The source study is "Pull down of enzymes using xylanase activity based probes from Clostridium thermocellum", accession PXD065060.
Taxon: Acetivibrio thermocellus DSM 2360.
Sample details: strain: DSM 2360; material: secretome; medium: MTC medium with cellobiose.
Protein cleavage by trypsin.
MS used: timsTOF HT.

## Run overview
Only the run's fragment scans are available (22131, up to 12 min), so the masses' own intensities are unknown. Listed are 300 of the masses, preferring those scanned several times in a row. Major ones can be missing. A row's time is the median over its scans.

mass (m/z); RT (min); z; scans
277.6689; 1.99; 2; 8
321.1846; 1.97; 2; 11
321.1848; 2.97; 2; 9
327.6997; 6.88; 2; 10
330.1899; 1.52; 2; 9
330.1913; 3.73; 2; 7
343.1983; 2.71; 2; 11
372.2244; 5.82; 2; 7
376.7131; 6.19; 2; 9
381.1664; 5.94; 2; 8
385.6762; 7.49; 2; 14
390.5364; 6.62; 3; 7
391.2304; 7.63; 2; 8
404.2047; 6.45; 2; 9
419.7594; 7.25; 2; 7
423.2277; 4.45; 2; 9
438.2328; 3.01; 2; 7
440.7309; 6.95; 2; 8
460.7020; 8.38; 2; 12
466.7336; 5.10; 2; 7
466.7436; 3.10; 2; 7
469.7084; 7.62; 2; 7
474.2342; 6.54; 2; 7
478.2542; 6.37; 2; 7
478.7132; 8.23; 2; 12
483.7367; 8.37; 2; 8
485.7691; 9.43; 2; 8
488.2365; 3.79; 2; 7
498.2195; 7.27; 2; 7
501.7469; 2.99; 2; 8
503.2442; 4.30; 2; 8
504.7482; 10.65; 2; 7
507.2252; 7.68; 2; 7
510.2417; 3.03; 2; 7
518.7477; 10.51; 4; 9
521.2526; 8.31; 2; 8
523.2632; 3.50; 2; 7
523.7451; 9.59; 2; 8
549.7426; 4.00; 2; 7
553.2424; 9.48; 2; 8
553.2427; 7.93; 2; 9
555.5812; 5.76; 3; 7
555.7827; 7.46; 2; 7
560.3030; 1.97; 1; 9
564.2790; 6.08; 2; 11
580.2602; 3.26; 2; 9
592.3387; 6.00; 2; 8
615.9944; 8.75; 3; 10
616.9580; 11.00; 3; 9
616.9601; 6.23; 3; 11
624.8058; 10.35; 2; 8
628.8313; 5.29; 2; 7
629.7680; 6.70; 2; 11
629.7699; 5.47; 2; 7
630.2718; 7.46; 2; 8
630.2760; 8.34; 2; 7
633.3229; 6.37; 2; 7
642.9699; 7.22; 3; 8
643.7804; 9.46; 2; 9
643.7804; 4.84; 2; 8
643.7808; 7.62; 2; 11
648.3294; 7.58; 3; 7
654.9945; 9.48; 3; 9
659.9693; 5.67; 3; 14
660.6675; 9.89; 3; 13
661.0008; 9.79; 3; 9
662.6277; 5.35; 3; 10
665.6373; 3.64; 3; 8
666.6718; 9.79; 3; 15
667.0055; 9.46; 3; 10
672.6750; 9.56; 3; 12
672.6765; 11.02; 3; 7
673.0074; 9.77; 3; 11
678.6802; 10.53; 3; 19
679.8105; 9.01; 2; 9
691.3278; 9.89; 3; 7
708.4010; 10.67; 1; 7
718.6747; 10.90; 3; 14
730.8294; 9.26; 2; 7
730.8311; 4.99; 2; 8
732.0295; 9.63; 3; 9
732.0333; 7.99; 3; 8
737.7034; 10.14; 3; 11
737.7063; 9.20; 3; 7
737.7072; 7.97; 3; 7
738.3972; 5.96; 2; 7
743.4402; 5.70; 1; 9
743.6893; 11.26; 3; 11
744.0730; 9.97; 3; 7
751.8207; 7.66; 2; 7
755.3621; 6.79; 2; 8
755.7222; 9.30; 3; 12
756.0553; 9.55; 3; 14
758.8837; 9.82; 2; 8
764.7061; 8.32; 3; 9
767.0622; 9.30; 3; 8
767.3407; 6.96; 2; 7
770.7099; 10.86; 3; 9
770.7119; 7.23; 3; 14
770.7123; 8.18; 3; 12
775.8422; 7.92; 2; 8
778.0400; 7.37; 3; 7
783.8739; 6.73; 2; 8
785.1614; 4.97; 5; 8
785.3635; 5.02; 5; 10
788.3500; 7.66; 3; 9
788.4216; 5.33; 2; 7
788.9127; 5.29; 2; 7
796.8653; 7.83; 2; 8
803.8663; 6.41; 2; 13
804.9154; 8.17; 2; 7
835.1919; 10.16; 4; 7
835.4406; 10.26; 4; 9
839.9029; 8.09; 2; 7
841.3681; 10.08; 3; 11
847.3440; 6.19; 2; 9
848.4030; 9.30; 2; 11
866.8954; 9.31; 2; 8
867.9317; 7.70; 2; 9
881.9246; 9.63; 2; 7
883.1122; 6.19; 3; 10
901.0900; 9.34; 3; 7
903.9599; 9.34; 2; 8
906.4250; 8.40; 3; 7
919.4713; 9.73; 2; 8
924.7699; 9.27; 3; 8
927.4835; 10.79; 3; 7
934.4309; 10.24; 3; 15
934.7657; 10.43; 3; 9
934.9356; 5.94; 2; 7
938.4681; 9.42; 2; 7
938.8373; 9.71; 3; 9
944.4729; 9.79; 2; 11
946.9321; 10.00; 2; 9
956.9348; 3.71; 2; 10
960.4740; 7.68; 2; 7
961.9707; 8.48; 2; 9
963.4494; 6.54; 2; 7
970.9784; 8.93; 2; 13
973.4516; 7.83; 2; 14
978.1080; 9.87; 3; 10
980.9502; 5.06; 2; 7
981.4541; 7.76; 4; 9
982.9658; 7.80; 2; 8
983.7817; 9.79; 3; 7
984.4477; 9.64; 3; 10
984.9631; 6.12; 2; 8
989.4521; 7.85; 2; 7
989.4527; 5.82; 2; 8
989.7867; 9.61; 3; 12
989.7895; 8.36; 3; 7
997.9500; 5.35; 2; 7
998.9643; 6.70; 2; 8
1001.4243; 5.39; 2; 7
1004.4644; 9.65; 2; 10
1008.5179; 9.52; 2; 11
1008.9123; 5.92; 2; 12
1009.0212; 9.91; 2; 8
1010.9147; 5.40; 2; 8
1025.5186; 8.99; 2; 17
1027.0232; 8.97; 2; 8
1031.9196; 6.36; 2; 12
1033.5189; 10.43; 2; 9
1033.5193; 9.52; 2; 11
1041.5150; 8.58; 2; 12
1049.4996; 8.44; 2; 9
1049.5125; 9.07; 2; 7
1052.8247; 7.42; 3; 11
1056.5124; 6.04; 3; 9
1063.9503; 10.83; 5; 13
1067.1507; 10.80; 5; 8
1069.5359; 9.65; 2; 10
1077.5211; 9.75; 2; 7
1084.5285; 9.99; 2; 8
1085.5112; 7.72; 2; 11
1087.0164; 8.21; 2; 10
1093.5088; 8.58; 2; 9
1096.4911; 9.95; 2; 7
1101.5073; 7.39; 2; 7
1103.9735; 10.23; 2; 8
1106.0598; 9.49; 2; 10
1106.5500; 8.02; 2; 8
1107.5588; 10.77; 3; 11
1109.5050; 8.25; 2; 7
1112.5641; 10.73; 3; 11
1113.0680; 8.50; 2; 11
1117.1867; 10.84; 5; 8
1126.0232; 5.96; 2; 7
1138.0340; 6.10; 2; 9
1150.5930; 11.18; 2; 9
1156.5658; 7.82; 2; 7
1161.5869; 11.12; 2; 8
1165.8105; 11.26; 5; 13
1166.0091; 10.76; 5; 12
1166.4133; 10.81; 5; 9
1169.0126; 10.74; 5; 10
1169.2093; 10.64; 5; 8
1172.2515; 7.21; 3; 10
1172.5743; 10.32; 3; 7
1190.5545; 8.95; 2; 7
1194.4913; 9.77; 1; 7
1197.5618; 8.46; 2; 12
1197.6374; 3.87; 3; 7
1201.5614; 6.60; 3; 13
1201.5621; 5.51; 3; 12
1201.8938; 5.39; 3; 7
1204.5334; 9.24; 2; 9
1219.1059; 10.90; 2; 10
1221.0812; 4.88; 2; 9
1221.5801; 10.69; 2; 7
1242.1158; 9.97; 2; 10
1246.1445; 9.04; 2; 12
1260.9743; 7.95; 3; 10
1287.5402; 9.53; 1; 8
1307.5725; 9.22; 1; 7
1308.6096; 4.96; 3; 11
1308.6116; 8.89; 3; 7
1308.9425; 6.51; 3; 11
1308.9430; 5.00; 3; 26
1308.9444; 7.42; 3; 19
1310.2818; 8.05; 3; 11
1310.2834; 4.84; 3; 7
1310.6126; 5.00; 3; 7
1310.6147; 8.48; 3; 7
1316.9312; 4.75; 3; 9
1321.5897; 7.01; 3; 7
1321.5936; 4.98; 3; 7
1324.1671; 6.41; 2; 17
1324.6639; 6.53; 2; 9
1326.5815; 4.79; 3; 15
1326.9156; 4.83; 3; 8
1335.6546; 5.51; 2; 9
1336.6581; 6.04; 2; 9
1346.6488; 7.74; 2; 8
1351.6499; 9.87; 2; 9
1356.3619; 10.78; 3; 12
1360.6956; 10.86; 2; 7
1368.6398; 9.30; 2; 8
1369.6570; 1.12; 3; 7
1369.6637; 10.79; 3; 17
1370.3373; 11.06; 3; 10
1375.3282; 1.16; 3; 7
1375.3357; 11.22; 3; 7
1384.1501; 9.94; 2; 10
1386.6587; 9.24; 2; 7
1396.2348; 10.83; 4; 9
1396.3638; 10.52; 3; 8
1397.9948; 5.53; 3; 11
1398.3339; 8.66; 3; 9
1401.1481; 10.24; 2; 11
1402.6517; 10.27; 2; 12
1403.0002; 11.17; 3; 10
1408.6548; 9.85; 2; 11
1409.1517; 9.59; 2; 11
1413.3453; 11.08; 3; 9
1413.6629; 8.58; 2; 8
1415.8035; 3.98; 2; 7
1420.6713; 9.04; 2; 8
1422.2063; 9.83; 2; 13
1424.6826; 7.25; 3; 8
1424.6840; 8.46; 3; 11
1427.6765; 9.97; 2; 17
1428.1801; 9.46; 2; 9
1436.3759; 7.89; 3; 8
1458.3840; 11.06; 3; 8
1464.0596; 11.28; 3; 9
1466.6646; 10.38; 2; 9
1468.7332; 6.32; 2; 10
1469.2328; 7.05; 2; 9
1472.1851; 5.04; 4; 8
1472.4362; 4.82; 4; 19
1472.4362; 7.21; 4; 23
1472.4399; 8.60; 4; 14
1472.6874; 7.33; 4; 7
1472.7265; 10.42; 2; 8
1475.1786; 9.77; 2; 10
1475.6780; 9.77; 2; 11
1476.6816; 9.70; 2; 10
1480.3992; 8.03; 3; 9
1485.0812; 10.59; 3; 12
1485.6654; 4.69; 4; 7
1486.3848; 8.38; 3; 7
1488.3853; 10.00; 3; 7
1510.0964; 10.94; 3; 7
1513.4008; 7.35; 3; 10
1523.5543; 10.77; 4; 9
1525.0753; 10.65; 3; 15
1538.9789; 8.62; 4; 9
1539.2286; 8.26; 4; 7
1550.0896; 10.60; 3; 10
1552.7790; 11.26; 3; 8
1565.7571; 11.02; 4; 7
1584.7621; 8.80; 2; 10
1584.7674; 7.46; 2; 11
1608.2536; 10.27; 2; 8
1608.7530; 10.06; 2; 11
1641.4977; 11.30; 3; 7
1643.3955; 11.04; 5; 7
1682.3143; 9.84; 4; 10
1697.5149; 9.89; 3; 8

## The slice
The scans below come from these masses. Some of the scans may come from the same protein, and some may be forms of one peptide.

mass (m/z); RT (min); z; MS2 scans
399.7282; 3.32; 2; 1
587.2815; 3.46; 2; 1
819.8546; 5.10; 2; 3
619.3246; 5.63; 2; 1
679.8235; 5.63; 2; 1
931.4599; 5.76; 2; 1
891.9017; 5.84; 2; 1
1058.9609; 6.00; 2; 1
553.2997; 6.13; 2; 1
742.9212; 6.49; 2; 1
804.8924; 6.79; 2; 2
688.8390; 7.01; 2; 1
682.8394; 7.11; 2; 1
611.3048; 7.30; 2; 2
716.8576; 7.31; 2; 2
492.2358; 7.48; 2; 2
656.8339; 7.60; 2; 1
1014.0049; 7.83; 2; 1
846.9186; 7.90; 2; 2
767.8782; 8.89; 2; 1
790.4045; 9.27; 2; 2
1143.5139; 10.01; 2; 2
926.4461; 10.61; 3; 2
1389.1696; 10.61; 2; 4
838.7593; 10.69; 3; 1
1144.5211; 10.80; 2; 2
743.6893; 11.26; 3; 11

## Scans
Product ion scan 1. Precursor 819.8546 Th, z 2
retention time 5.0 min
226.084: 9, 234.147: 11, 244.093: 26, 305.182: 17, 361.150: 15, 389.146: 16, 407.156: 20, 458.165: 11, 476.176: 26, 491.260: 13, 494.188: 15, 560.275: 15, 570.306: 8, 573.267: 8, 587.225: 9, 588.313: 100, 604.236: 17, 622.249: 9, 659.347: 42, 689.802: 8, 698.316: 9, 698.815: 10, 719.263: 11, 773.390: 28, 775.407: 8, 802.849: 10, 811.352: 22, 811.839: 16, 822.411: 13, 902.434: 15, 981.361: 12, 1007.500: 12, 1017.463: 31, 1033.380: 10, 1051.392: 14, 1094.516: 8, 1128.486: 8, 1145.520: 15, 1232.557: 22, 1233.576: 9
Peak labels:
234.147 → y2+
305.182 → y3+
491.260 → y4+
588.313 → y5+
659.347 → y6+
773.390 → y7+
902.434 → y8+
1017.463 → y9+
1145.520 → y10+
573.267 → y10++
1232.557 → y11+
698.316 → y12++
244.093 → b2+
407.156 → b3+
494.188 → b4+
622.249 → b5+
1051.392 → b9+
570.306 → y5-H2O+
1128.486 → y10-NH3+
689.802 → y12-NH3++
226.084 → b2-H2O+
389.146 → b3-H2O+
476.176 → b4-H2O+
604.236 → b5-H2O+
719.263 → b6-H2O+
1033.380 → b9-H2O+
811.352 → precursor-NH3++
698.815 → y12++ M+1
Putative peptide: ENYSQDENAPWASK
Est. probability: 99%

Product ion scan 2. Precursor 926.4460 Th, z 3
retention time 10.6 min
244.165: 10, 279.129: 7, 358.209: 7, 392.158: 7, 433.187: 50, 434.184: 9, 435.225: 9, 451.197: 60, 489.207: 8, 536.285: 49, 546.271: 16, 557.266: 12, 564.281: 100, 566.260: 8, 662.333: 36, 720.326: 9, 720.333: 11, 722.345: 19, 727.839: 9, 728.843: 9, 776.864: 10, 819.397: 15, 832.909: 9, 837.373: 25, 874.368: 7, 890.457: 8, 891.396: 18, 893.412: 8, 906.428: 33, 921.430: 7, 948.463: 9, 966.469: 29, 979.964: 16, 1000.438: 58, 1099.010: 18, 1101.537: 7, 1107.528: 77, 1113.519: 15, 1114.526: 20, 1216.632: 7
Peak labels:
244.165 → y2+
358.209 → y3+
722.345 → y6+
837.373 → y7+
1000.438 → y8+
1113.519 → y9+
557.266 → y9++
662.333 → y11++
906.428 → y16++
979.964 → y17++
1107.528 → y20++
451.197 → b3+
564.281 → b4+
819.397 → b7+
966.469 → b8+
1099.010 → y20-NH3++
433.187 → b3-H2O+
546.271 → b4-H2O+
948.463 → b8-H2O+
536.285 → a4+
392.158 → int(NYN)
489.207 → int(NYNP)
1114.526 → y9+ M+1
Putative peptide: YTWIPGTFPGYGNPLIYDSNYNPK
Est. probability: 90%

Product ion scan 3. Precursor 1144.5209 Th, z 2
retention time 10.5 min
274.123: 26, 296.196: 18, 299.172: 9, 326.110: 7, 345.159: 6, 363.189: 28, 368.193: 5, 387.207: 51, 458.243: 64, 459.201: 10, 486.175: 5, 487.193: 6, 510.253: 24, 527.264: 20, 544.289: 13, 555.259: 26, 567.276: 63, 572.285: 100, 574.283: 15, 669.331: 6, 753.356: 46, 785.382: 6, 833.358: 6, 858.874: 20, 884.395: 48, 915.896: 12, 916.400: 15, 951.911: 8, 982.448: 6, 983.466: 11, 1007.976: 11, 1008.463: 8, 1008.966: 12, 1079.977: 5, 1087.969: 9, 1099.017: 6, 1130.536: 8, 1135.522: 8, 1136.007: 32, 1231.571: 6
Peak labels:
363.189 → y3+
510.253 → y4+
567.276 → y5+
753.356 → y6+
884.395 → y7+
983.466 → y8+
1130.536 → y9+
1231.571 → y10+
858.874 → y14++
915.896 → y15++
1007.976 → y17++
1087.969 → y18++
274.123 → b2+
387.207 → b3+
458.243 → b4+
572.285 → b5+
669.331 → b6+
555.259 → b5-NH3+
544.289 → a5+
1135.522 → precursor-H2O++
1136.007 → precursor-NH3++
299.172 → int(LAN)
345.159 → int(C(cam)LA)
459.201 → int(C(cam)LAN)
486.175 → int(NPNC(cam))
916.400 → y15++ M+1
Putative peptide: IC(cam)LANPNC(cam)NTFVMWGFTDK
Est. probability: 99%

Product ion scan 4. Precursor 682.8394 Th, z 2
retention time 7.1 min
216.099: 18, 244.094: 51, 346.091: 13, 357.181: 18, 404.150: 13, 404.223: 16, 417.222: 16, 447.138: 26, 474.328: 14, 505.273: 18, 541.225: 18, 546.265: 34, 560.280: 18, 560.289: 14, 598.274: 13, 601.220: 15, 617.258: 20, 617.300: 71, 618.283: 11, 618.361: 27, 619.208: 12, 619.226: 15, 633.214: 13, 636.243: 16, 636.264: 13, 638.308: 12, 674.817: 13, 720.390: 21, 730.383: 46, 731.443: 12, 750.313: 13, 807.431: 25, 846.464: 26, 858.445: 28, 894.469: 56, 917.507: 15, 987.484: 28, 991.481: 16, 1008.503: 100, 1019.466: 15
Peak labels:
474.328 → y4+
720.390 → y6+
807.431 → y7+
404.223 → y7++
894.469 → y8+
1008.503 → y9+
244.094 → b3+
357.181 → b4+
991.481 → y9-NH3+
541.225 → b6-NH3+
216.099 → a3+
Putative peptide: DGAINSSDMTILK
Est. probability: 99%

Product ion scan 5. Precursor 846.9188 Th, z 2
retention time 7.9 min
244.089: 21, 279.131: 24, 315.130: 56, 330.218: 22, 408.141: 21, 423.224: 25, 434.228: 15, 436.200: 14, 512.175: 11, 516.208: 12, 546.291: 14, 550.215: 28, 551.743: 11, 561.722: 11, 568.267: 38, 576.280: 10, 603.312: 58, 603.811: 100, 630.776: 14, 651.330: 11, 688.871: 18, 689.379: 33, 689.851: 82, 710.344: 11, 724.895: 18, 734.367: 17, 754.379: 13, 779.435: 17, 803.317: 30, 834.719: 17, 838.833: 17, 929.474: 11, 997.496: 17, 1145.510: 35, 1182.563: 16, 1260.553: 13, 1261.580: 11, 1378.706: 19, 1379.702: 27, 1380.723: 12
Peak labels:
423.224 → y3+
1182.563 → y10+
1378.706 → y12+
689.851 → y12++
754.379 → y13++
315.130 → b3+
568.267 → b6+
734.367 → y6-NH3+
1379.702 → y12+ M+1
Putative peptide: NAEPVGC(cam)TLTNIEFK
Est. probability: 90%

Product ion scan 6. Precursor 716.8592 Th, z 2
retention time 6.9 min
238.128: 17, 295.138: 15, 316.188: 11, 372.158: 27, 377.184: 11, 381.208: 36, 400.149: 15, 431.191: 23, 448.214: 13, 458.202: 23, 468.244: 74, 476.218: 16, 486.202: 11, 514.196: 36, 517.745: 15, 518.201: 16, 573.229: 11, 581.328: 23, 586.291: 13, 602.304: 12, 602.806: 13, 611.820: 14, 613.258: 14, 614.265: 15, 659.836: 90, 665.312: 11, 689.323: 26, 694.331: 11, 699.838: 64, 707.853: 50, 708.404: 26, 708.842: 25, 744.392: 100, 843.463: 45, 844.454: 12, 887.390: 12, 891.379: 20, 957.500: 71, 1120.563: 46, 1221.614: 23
Peak labels:
381.208 → y3+
468.244 → y4+
581.328 → y5+
744.392 → y6+
843.463 → y7+
957.500 → y8+
1120.563 → y9+
1221.614 → y10+
659.836 → y11++
476.218 → b4+
689.323 → b6+
602.304 → y10-H2O++
295.138 → b3-H2O+
458.202 → b4-H2O+
573.229 → b5-NH3+
707.853 → precursor-H2O++
377.184 → int(YNV)
602.806 → y10-H2O++ M+1
Putative peptide: NPTYNVYLSAYK
Est. probability: 99%

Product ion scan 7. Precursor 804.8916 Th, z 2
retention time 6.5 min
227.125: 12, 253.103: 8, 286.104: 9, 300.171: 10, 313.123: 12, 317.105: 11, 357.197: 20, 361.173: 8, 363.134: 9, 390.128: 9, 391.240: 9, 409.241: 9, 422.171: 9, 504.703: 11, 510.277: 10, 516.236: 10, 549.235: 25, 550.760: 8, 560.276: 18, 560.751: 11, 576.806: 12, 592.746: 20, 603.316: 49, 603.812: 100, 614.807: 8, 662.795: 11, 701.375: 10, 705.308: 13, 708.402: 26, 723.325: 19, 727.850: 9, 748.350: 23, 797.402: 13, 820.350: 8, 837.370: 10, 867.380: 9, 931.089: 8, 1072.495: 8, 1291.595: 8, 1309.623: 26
Peak labels:
560.276 → y5+
837.370 → y7+
1309.623 → y13+
748.350 → y14++
300.171 → b2+
357.197 → b3+
820.350 → y7-NH3+
1291.595 → y13-H2O+
Putative peptide: LWGSSGAINYGQEAR
Est. probability: 90%

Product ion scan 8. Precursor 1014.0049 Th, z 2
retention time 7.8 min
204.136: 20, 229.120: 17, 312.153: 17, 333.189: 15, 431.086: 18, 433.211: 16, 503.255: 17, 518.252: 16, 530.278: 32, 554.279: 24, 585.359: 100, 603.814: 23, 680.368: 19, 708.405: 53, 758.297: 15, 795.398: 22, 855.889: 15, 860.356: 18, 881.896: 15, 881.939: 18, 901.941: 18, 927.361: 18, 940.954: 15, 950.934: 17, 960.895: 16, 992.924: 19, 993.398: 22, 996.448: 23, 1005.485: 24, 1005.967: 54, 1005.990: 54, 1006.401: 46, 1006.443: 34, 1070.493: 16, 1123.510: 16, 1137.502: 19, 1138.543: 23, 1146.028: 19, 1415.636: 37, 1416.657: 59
Peak labels:
585.359 → y5+
940.954 → b17++
1005.485 → precursor-NH3++
1005.990 → precursor-NH3++ M+1
Putative peptide: TKEDAGPTNNWIDPVELK
Est. probability: 60%
Close rivals: another sequence or form (40%)

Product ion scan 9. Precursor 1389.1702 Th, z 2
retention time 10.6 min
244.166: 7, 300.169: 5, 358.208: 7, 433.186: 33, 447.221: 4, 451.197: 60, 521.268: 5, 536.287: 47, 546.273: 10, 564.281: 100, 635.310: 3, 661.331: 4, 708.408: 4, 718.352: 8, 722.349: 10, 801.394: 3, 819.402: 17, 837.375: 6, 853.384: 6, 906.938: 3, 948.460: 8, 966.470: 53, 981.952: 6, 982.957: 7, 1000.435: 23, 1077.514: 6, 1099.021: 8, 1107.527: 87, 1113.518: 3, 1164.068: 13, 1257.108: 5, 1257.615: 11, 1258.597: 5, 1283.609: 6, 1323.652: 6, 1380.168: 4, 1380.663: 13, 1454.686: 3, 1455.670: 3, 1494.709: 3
Same neutral mass as scan 2, in a different charge state and at about the same time. Recurring here: that scan's b8+, y2+, y3+, y6+, y7+, y8+, y9+ and y20++.
Peak labels:
244.166 → y2+
358.208 → y3+
521.268 → y4+
635.310 → y5+
722.349 → y6+
837.375 → y7+
1000.435 → y8+
1113.518 → y9+
1323.652 → y11+
1494.709 → y13+
1107.527 → y20++
1164.068 → y21++
1257.108 → y22++
451.197 → b3+
564.281 → b4+
661.331 → b5+
718.352 → b6+
819.402 → b7+
966.470 → b8+
1283.609 → b11+
1099.021 → y20-NH3++
433.186 → b3-H2O+
546.273 → b4-H2O+
801.394 → b7-H2O+
948.460 → b8-H2O+
536.287 → a4+
1380.168 → precursor-H2O++
300.169 → int(WI)
1257.615 → y22++ M+1
Putative peptide: YTWIPGTFPGYGNPLIYDSNYNPK
Est. probability: 99%

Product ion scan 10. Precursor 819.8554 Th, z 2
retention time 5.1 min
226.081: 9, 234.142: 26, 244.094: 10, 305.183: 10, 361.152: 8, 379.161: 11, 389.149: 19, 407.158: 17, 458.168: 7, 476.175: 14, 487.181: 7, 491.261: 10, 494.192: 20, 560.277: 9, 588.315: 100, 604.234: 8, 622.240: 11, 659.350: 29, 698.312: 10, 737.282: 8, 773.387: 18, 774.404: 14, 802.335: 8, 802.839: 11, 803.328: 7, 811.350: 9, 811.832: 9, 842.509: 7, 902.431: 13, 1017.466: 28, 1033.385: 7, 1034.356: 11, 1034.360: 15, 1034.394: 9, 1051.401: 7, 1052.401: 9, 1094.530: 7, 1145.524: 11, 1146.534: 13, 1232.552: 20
Same precursor as scan 1 and at about the same time. Shared peaks include scan 1's y5+, y6+, y7+, y8+, y9+, y10+, y11+ and y12++.
Peak labels:
234.142 → y2+
305.183 → y3+
491.261 → y4+
588.315 → y5+
659.350 → y6+
773.387 → y7+
902.431 → y8+
1017.466 → y9+
1145.524 → y10+
1232.552 → y11+
698.312 → y12++
244.094 → b2+
407.158 → b3+
494.192 → b4+
622.240 → b5+
737.282 → b6+
1051.401 → b9+
226.081 → b2-H2O+
389.149 → b3-H2O+
476.175 → b4-H2O+
604.234 → b5-H2O+
1033.385 → b9-H2O+
1034.360 → b9-NH3+
379.161 → a3+
811.350 → precursor-NH3++
487.181 → int(QDEN)
1052.401 → b9+ M+1
1146.534 → y10+ M+1
Putative peptide: ENYSQDENAPWASK
Est. probability: 99%

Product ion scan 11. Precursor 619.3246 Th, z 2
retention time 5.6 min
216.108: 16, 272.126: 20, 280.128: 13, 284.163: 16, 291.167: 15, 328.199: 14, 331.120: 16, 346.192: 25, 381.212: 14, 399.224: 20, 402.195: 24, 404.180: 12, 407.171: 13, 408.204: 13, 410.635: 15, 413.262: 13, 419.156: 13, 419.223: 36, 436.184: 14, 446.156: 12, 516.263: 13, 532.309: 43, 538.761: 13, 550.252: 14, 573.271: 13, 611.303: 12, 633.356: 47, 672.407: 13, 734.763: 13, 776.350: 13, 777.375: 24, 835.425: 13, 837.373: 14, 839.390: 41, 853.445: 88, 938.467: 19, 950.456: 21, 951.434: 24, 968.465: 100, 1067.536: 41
Peak labels:
291.167 → y3+
419.223 → y4+
532.309 → y5+
633.356 → y6+
853.445 → y8+
968.465 → y9+
1067.536 → y10+
402.195 → y4-NH3+
835.425 → y8-H2O+
950.456 → y9-H2O+
951.434 → y9-NH3+
272.126 → int(VDG)
Putative peptide: GIVDGYTIQGSK
Est. probability: 99%

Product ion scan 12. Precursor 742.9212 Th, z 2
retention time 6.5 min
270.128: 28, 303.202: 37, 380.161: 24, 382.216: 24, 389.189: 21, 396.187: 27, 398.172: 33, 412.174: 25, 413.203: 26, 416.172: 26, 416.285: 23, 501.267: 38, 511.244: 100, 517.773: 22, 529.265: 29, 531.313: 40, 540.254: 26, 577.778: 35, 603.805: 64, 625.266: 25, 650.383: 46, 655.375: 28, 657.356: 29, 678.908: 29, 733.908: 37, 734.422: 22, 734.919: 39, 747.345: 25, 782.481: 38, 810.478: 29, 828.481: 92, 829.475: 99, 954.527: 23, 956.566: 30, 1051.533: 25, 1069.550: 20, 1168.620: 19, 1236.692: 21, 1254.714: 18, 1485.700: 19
Peak labels:
303.202 → y3+
416.285 → y4+
531.313 → y5+
828.481 → y8+
956.566 → y9+
416.172 → b5+
529.265 → b6+
657.356 → b7+
954.527 → b10+
1069.550 → b11+
810.478 → y8-H2O+
511.244 → b6-H2O+
1051.533 → b11-H2O+
501.267 → a6+
733.908 → precursor-H2O++
413.203 → int(PSID)
Putative peptide: EGGATLKPSIDLVGK
Est. probability: 90%

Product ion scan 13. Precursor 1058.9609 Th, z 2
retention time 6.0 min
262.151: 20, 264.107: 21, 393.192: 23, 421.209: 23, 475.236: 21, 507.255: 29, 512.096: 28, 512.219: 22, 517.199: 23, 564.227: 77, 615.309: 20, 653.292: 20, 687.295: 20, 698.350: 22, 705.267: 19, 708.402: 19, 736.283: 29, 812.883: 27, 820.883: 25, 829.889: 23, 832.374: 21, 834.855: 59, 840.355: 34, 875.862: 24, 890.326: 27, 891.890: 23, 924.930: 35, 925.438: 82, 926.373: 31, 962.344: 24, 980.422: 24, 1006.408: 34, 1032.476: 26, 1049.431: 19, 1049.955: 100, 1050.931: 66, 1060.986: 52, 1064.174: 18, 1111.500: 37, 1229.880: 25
Peak labels:
262.151 → y2+
393.192 → y3+
1111.500 → y10+
834.855 → y16++
564.227 → b5+
736.283 → b7+
1006.408 → b10+
980.422 → y9-NH3+
890.326 → b9-NH3+
1049.955 → precursor-H2O++
Putative peptide: YGDLN(deam)GDGNVNSTDSTLMSR
Est. probability: 35%
Close rivals: another sequence or form (65%)

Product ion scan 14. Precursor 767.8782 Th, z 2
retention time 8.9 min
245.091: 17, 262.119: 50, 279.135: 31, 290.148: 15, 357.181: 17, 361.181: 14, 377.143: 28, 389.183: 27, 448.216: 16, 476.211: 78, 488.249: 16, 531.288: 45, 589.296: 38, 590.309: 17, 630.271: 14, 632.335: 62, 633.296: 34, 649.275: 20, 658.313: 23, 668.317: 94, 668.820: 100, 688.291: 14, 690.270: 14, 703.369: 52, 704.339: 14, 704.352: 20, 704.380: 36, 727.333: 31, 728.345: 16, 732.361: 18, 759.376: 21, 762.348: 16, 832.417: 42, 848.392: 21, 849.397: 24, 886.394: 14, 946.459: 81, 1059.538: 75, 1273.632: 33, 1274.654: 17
Peak labels:
290.148 → y2+
361.181 → y3+
531.288 → y5+
632.335 → y6+
703.369 → y7+
832.417 → y8+
946.459 → y9+
1059.538 → y10+
1273.632 → y12+
262.119 → b2+
377.143 → b3+
476.211 → b4+
589.296 → b5+
245.091 → b2-NH3+
886.394 → b8-NH3+
448.216 → a4+
759.376 → precursor-NH3++
Putative peptide: NFDVLNEATGLADR
Est. probability: 99%

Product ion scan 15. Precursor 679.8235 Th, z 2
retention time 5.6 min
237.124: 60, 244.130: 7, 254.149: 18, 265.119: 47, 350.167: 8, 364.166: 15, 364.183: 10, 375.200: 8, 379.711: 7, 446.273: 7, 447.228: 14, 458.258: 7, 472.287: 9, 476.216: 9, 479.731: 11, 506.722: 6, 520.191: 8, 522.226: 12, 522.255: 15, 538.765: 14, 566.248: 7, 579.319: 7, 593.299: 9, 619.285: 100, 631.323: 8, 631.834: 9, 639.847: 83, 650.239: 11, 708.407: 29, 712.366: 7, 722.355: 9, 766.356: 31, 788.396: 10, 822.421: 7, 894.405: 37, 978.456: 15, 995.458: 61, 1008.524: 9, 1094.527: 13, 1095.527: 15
Peak labels:
364.166 → y3+
522.226 → y5+
619.285 → y6+
766.356 → y7+
894.405 → y9+
995.458 → y10+
1094.527 → y11+
265.119 → b2+
364.183 → b3+
522.255 → b5+
593.299 → b6+
538.765 → y11-H2O++
447.228 → b4-H2O+
722.355 → b7-H2O+
237.124 → a2+
1095.527 → y11+ M+1
Putative peptide: TYVTGAFPSAC(cam)GK
Est. probability: 99%

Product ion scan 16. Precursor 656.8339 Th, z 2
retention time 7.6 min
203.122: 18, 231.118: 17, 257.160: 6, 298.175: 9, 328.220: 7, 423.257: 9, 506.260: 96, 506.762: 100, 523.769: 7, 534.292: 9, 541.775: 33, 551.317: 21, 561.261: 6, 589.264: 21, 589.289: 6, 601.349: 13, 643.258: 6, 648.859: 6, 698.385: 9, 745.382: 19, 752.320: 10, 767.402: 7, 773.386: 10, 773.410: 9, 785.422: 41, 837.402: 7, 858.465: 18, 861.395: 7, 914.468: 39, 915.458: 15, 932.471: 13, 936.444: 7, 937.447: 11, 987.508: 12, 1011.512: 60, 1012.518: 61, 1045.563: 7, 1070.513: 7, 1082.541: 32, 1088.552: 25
Peak labels:
423.257 → y3+
551.317 → y4+
698.385 → y5+
785.422 → y6+
914.468 → y7+
1011.512 → y8+
506.260 → y8++
1082.541 → y9+
541.775 → y9++
231.118 → b2+
534.292 → y4-NH3+
767.402 → y6-H2O+
203.122 → a2+
589.264 → int(PESFQ)
752.320 → int(PESFQY)
506.762 → y8++ M+1
1012.518 → y8+ M+1
Putative peptide: VMAPESFQYLK
Est. probability: 99%

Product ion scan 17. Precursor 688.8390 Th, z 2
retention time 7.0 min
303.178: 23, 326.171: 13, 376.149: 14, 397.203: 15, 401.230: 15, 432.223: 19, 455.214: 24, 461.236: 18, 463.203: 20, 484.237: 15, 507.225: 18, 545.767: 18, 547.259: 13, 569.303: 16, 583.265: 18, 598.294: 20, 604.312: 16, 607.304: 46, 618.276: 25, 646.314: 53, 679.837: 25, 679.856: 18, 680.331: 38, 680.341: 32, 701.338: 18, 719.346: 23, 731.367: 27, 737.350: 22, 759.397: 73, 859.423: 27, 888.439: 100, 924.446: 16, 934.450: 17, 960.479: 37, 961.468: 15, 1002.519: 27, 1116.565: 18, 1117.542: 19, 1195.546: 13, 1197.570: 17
Peak labels:
303.178 → y2+
432.223 → y3+
646.314 → y5+
759.397 → y6+
888.439 → y7+
1116.565 → y9+
607.304 → y10++
376.149 → b3+
618.276 → b5+
731.367 → b6+
598.294 → y10-H2O++
679.837 → precursor-H2O++
680.331 → precursor-NH3++
326.171 → int(PDI)
455.214 → int(PDIE)
680.341 → precursor-H2O++ M+1
Putative peptide: YPDIEIVDEQR
Est. probability: 99%

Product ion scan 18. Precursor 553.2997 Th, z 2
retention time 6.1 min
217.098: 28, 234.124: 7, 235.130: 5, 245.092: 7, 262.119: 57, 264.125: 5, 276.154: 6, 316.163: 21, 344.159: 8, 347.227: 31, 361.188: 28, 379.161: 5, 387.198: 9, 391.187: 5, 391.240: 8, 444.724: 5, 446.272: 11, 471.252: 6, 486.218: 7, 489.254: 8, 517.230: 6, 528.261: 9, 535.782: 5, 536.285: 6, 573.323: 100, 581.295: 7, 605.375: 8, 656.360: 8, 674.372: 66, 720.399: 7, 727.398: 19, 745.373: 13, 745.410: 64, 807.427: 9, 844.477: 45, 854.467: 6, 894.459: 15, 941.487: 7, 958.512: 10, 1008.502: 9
Peak labels:
347.227 → y3+
573.323 → y5+
674.372 → y6+
745.410 → y7+
844.477 → y8+
958.512 → y9+
262.119 → b2+
361.188 → b3+
656.360 → y6-H2O+
727.398 → y7-H2O+
471.252 → y9-NH3++
245.092 → b2-NH3+
344.159 → b3-NH3+
234.124 → a2+
Putative peptide: FNVATPELSK
Est. probability: 99%
Probably co-isolated: VNSSDLTLMK, 2+, precursor 554.29. Ions: y3+ 391.240, y6+ 720.399, y7+ 807.427, y8+ 894.459, y9+ 1008.502

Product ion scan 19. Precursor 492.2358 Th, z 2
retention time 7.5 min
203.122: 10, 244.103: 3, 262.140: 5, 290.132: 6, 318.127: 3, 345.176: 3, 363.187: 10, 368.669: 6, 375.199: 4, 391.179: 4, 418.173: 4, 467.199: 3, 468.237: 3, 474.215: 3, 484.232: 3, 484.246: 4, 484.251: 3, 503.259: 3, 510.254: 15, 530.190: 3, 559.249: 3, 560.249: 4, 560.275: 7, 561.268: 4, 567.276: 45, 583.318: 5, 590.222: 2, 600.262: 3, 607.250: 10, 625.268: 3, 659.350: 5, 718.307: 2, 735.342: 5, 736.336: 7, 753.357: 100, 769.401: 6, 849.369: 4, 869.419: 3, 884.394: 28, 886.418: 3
Relative to scan 3, this peptide measures about 1304.57 Da lighter. Shared peaks include scan 3's y3+, y4+, y5+, y6+ and y7+.
Peak labels:
262.140 → y2+
363.187 → y3+
510.254 → y4+
567.276 → y5+
753.357 → y6+
884.394 → y7+
474.215 → b4+
345.176 → y3-H2O+
735.342 → y6-H2O+
368.669 → y6-NH3++
203.122 → a2+
290.132 → int(MW-CO)
318.127 → int(MW)
Putative peptide: VMWGFTDK
Est. probability: 99%

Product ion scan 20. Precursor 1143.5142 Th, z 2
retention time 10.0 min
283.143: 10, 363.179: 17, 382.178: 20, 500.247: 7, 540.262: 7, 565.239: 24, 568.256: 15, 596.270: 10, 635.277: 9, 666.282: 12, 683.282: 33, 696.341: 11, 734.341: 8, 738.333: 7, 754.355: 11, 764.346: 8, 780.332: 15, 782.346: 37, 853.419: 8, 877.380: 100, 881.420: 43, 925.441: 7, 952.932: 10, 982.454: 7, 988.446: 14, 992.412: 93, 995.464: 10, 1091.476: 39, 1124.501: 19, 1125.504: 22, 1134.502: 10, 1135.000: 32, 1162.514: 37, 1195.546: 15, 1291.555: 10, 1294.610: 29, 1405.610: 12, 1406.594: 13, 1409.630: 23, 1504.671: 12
Peak labels:
363.179 → y3+
565.239 → y5+
666.282 → y6+
780.332 → y7+
877.380 → y8+
992.412 → y9+
1091.476 → y10+
1162.514 → y11+
1291.555 → y12+
1405.610 → y13+
1504.671 → y14+
952.932 → y17++
988.446 → y18++
382.178 → b3+
568.256 → b4+
683.282 → b5+
782.346 → b6+
881.420 → b7+
995.464 → b8+
1124.501 → b9+
1195.546 → b10+
1294.610 → b11+
1409.630 → b12+
764.346 → b6-H2O+
283.143 → a2+
540.262 → a4+
754.355 → a6+
853.419 → a7+
1134.502 → precursor-H2O++
1135.000 → precursor-NH3++
500.247 → int(WDVV)
1125.504 → b9+ M+1
Putative peptide: FYAWDVVNEAVDPNTSDGMR
Est. probability: 99%

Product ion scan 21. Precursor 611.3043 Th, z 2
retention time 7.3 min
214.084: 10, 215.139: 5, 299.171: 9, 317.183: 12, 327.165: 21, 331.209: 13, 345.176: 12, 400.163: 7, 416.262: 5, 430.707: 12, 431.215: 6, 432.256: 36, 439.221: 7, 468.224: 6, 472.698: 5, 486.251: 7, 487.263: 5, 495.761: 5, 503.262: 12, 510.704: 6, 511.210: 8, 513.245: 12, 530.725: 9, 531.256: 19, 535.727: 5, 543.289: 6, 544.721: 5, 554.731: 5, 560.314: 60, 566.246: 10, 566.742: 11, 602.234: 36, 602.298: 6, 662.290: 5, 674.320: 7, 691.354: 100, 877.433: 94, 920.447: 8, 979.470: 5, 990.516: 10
Peak labels:
331.209 → y3+
432.256 → y4+
560.314 → y5+
691.354 → y6+
877.433 → y7+
439.221 → y7++
990.516 → y8+
495.761 → y8++
345.176 → b4+
531.256 → b5+
662.290 → b6+
543.289 → y5-NH3+
430.707 → y7-NH3++
214.084 → b3-H2O+
327.165 → b4-H2O+
513.245 → b5-H2O+
317.183 → a4+
503.262 → a5+
602.298 → precursor-H2O++
Putative peptide: GSSLWMQTVGR
Est. probability: 99%

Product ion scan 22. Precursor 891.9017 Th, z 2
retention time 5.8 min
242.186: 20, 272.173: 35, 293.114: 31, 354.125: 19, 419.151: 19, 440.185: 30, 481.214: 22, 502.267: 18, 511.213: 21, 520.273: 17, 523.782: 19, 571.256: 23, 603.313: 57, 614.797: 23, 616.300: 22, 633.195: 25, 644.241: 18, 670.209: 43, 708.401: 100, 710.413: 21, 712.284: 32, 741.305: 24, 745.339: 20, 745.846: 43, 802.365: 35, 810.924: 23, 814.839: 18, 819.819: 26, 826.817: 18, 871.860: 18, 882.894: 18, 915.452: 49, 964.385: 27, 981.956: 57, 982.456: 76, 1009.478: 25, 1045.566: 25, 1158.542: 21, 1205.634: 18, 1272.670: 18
Peak labels:
272.173 → y2+
502.267 → y4+
616.300 → y5+
745.339 → y6+
802.365 → y7+
915.452 → y8+
1158.542 → y10+
745.846 → y13++
293.114 → b2+
440.185 → b3+
511.213 → b4+
571.256 → y10-NH3++
964.385 → b8-NH3+
882.894 → precursor-H2O++
Putative peptide: YEFANDQLGENTEPR
Est. probability: 99%

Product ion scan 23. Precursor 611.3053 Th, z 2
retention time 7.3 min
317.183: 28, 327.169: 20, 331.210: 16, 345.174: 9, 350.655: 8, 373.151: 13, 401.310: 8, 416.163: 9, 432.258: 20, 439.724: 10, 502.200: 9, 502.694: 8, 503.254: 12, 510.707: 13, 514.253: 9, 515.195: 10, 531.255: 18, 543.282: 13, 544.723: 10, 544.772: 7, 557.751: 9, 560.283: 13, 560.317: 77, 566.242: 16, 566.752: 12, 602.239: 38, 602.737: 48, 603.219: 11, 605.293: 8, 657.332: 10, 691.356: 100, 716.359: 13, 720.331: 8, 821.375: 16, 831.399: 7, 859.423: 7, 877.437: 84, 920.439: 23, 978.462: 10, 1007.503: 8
The same precursor as scan 21 and at about the same time. The peaks in common include that scan's b4+, b5+, y3+, y4+, y5+, y6+ and y7+.
Peak labels:
331.210 → y3+
432.258 → y4+
560.317 → y5+
691.356 → y6+
877.437 → y7+
345.174 → b4+
531.255 → b5+
859.423 → y7-H2O+
327.169 → b4-H2O+
317.183 → a4+
Putative peptide: GSSLWMQTVGR
Est. probability: 99%

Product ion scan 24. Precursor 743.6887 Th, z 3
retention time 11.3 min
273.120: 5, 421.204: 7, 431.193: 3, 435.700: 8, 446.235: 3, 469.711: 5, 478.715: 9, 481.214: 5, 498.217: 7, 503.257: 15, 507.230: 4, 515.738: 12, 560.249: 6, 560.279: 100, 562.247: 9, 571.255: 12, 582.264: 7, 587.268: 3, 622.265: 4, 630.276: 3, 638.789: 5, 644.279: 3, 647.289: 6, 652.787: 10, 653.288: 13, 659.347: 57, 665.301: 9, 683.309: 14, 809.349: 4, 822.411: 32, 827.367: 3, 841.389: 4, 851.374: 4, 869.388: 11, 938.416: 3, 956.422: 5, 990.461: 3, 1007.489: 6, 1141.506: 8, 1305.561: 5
Peak labels: no assignments
Putative peptide: no peptide assigned

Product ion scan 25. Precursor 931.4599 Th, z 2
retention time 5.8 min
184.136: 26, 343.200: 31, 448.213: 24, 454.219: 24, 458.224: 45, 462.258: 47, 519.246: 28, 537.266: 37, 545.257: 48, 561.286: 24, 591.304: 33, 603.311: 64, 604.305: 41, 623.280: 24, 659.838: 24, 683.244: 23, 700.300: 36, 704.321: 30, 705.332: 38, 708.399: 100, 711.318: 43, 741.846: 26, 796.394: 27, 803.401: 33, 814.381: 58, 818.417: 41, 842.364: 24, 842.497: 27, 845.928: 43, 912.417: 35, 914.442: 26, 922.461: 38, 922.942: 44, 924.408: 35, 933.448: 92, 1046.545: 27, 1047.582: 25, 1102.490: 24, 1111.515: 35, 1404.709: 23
Peak labels:
462.258 → y4+
591.304 → y5+
705.332 → y6+
818.417 → y7+
1404.709 → y13+
343.200 → b4+
458.224 → b5+
545.257 → b6+
914.442 → y8-H2O+
922.461 → precursor-H2O++
922.942 → precursor-NH3++
Putative peptide: ATVADSATNVNLNESIDK
Est. probability: 90%

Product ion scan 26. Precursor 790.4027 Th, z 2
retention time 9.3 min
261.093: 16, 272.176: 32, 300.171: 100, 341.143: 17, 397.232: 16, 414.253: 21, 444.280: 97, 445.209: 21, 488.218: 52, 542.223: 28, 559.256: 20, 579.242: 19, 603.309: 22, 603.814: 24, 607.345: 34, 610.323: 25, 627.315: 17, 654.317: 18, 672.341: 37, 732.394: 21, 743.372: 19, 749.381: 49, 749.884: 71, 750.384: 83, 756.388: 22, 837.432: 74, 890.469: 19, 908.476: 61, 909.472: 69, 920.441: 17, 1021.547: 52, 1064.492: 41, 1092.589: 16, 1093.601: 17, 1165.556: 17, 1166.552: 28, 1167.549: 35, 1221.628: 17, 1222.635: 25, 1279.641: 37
Peak labels:
444.280 → y4+
607.345 → y5+
837.432 → y7+
908.476 → y8+
1021.547 → y9+
1092.589 → y10+
1221.628 → y11+
488.218 → b4+
559.256 → b5+
672.341 → b6+
743.372 → b7+
890.469 → y8-H2O+
542.223 → b5-NH3+
654.317 → b6-H2O+
445.209 → int(LMEA)
909.472 → y8+ M+1
1093.601 → y10+ M+1
1222.635 → y11+ M+1
Putative peptide: NLMEALATEYPTVK
Est. probability: 99%

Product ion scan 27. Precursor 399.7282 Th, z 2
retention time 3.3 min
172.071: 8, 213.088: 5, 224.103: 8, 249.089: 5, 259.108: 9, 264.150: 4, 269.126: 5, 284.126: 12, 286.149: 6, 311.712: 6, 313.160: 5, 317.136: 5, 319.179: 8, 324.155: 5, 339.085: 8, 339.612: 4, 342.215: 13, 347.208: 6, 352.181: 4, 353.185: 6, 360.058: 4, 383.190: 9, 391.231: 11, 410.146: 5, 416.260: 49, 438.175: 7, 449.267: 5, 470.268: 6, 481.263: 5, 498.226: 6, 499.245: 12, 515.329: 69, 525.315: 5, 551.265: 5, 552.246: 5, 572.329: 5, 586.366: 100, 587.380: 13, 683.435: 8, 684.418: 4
Peak labels:
416.260 → y4+
515.329 → y5+
284.126 → b3+
383.190 → b4+
Putative peptide: GEPVAIGR
Est. probability: 65%
Close rivals: another sequence or form (35%)

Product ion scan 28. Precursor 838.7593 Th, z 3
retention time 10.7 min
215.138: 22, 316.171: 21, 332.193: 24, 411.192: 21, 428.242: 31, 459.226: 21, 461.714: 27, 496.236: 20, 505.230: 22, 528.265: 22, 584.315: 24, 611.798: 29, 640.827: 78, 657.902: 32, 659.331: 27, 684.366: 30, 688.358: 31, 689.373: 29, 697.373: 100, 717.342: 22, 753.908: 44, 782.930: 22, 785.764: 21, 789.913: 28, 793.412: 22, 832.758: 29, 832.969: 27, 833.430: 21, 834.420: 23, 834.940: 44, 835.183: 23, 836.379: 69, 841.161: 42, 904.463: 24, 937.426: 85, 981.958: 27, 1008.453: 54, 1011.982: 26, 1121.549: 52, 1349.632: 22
Peak labels:
836.379 → y7+
937.426 → y8+
1008.453 → y9+
1121.549 → y10+
640.827 → b12++
697.373 → b13++
753.908 → b14++
461.714 → b9-H2O++
688.358 → b13-H2O++
832.758 → precursor-H2O+++
Putative peptide: TSHDAIEVSLINLIATPEQYDGK
Est. probability: 60%
Close rivals: another sequence or form (40%)

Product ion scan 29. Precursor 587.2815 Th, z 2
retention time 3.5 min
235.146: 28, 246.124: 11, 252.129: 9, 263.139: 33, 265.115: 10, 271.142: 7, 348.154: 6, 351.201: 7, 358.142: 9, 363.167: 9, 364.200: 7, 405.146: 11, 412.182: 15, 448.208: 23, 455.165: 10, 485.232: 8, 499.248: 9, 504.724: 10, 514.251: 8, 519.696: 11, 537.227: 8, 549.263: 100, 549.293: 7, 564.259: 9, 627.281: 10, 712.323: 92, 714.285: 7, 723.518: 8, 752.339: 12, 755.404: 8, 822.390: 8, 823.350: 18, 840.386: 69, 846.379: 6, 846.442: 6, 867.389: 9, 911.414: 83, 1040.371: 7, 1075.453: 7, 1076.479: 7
Peak labels:
448.208 → y4+
549.263 → y5+
712.323 → y6+
840.386 → y7+
911.414 → y8+
263.139 → b2+
348.154 → y6-NH3++
823.350 → y7-NH3+
412.182 → y7-NH3++
235.146 → a2+
363.167 → int(YAQ)
Putative peptide: VYAQYTGDTR
Est. probability: 99%

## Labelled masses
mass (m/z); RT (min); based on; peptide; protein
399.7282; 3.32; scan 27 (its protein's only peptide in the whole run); GEPVAIGR (uncertain); Glutamate synthase (NADPH), homotetrameric (A3DCD1), if the peptide is right (rests on one peptide)
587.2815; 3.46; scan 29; VYAQYTGDTR; celA
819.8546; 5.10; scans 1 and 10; ENYSQDENAPWASK; Beta-xylanase (A3DGI0)
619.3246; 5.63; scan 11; GIVDGYTIQGSK; celA
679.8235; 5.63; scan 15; TYVTGAFPSAC(cam)GK; pckG
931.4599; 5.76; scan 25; ATVADSATNVNLNESIDK; infB
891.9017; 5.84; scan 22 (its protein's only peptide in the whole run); YEFANDQLGENTEPR; Uncharacterized protein (G2JC92) (rests on one peptide)
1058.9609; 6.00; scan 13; YGDLN(deam)GDGNVNSTDSTLMSR (only a guess); Carbohydrate binding family 6 (A3DJS9), if the peptide is right
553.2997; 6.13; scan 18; FNVATPELSK; Inner-membrane translocator (A3DCF1)
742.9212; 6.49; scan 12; EGGATLKPSIDLVGK; Alkyl hydroperoxide reductase C (A3DGV4)
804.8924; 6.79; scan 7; LWGSSGAINYGQEAR; celA
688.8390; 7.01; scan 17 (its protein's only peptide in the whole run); YPDIEIVDEQR; Periplasmic binding protein domain-containing protein (A3DI69) (rests on one peptide)
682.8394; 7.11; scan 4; DGAINSSDMTILK; celA
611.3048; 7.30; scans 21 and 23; GSSLWMQTVGR; Beta-xylanase (A3DGI0)
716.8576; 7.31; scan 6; NPTYNVYLSAYK; Carbohydrate binding family 6 (A3DJS9)
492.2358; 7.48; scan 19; VMWGFTDK; xynZ
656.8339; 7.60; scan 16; VMAPESFQYLK; Carbohydrate binding family 6 (A3DJS9)
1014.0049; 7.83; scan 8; TKEDAGPTNNWIDPVELK (uncertain); pckG, if the peptide is right
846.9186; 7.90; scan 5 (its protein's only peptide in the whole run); NAEPVGC(cam)TLTNIEFK; Fimbrial assembly family protein (A3DEF5) (rests on one peptide)
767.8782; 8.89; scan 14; NFDVLNEATGLADR; Alkyl hydroperoxide reductase C (A3DGV4)
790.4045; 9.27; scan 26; NLMEALATEYPTVK; Beta-xylanase (A3DGI0)
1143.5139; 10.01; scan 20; FYAWDVVNEAVDPNTSDGMR; Beta-xylanase (A3DGI0)
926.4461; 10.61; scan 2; YTWIPGTFPGYGNPLIYDSNYNPK; xynZ
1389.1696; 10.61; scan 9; YTWIPGTFPGYGNPLIYDSNYNPK; xynZ
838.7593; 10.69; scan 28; TSHDAIEVSLINLIATPEQYDGK (uncertain); Uncharacterized protein (A3DF75), if the peptide is right
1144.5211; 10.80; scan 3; IC(cam)LANPNC(cam)NTFVMWGFTDK; xynZ
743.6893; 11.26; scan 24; unlabelled; -

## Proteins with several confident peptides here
- Scans 1, 10, 20, 21, 23 and 26: 4 peptides of Beta-xylanase (Cthe_1838, A3DGI0). These scans cover residues 304-317, 330-363 and 373-383 of its 619 residues.
- Scans 2, 3, 9 and 19: 3 peptides of Endo-1,4-beta-xylanase Z (xynZ, P10478). These scans cover residues 782-824 of its 837 residues.
- Scans 4, 7, 11 and 29: 4 peptides of Endoglucanase A (celA, A3DC29). These scans cover residues 167-181, 223-232, 316-327 and 453-465 of its 477 residues.
- Scans 6 and 16: 2 peptides of Carbohydrate binding family 6 (Cthe_3012, A3DJS9). These scans cover residues 199-209 and 338-349 of its 630 residues. Scan 13 may belong here too.
- Scans 12 and 14: 2 peptides of Alkyl hydroperoxide reductase C (Cthe_1965, A3DGV4). These scans cover residues 107-120 and 172-186 of its 187 residues.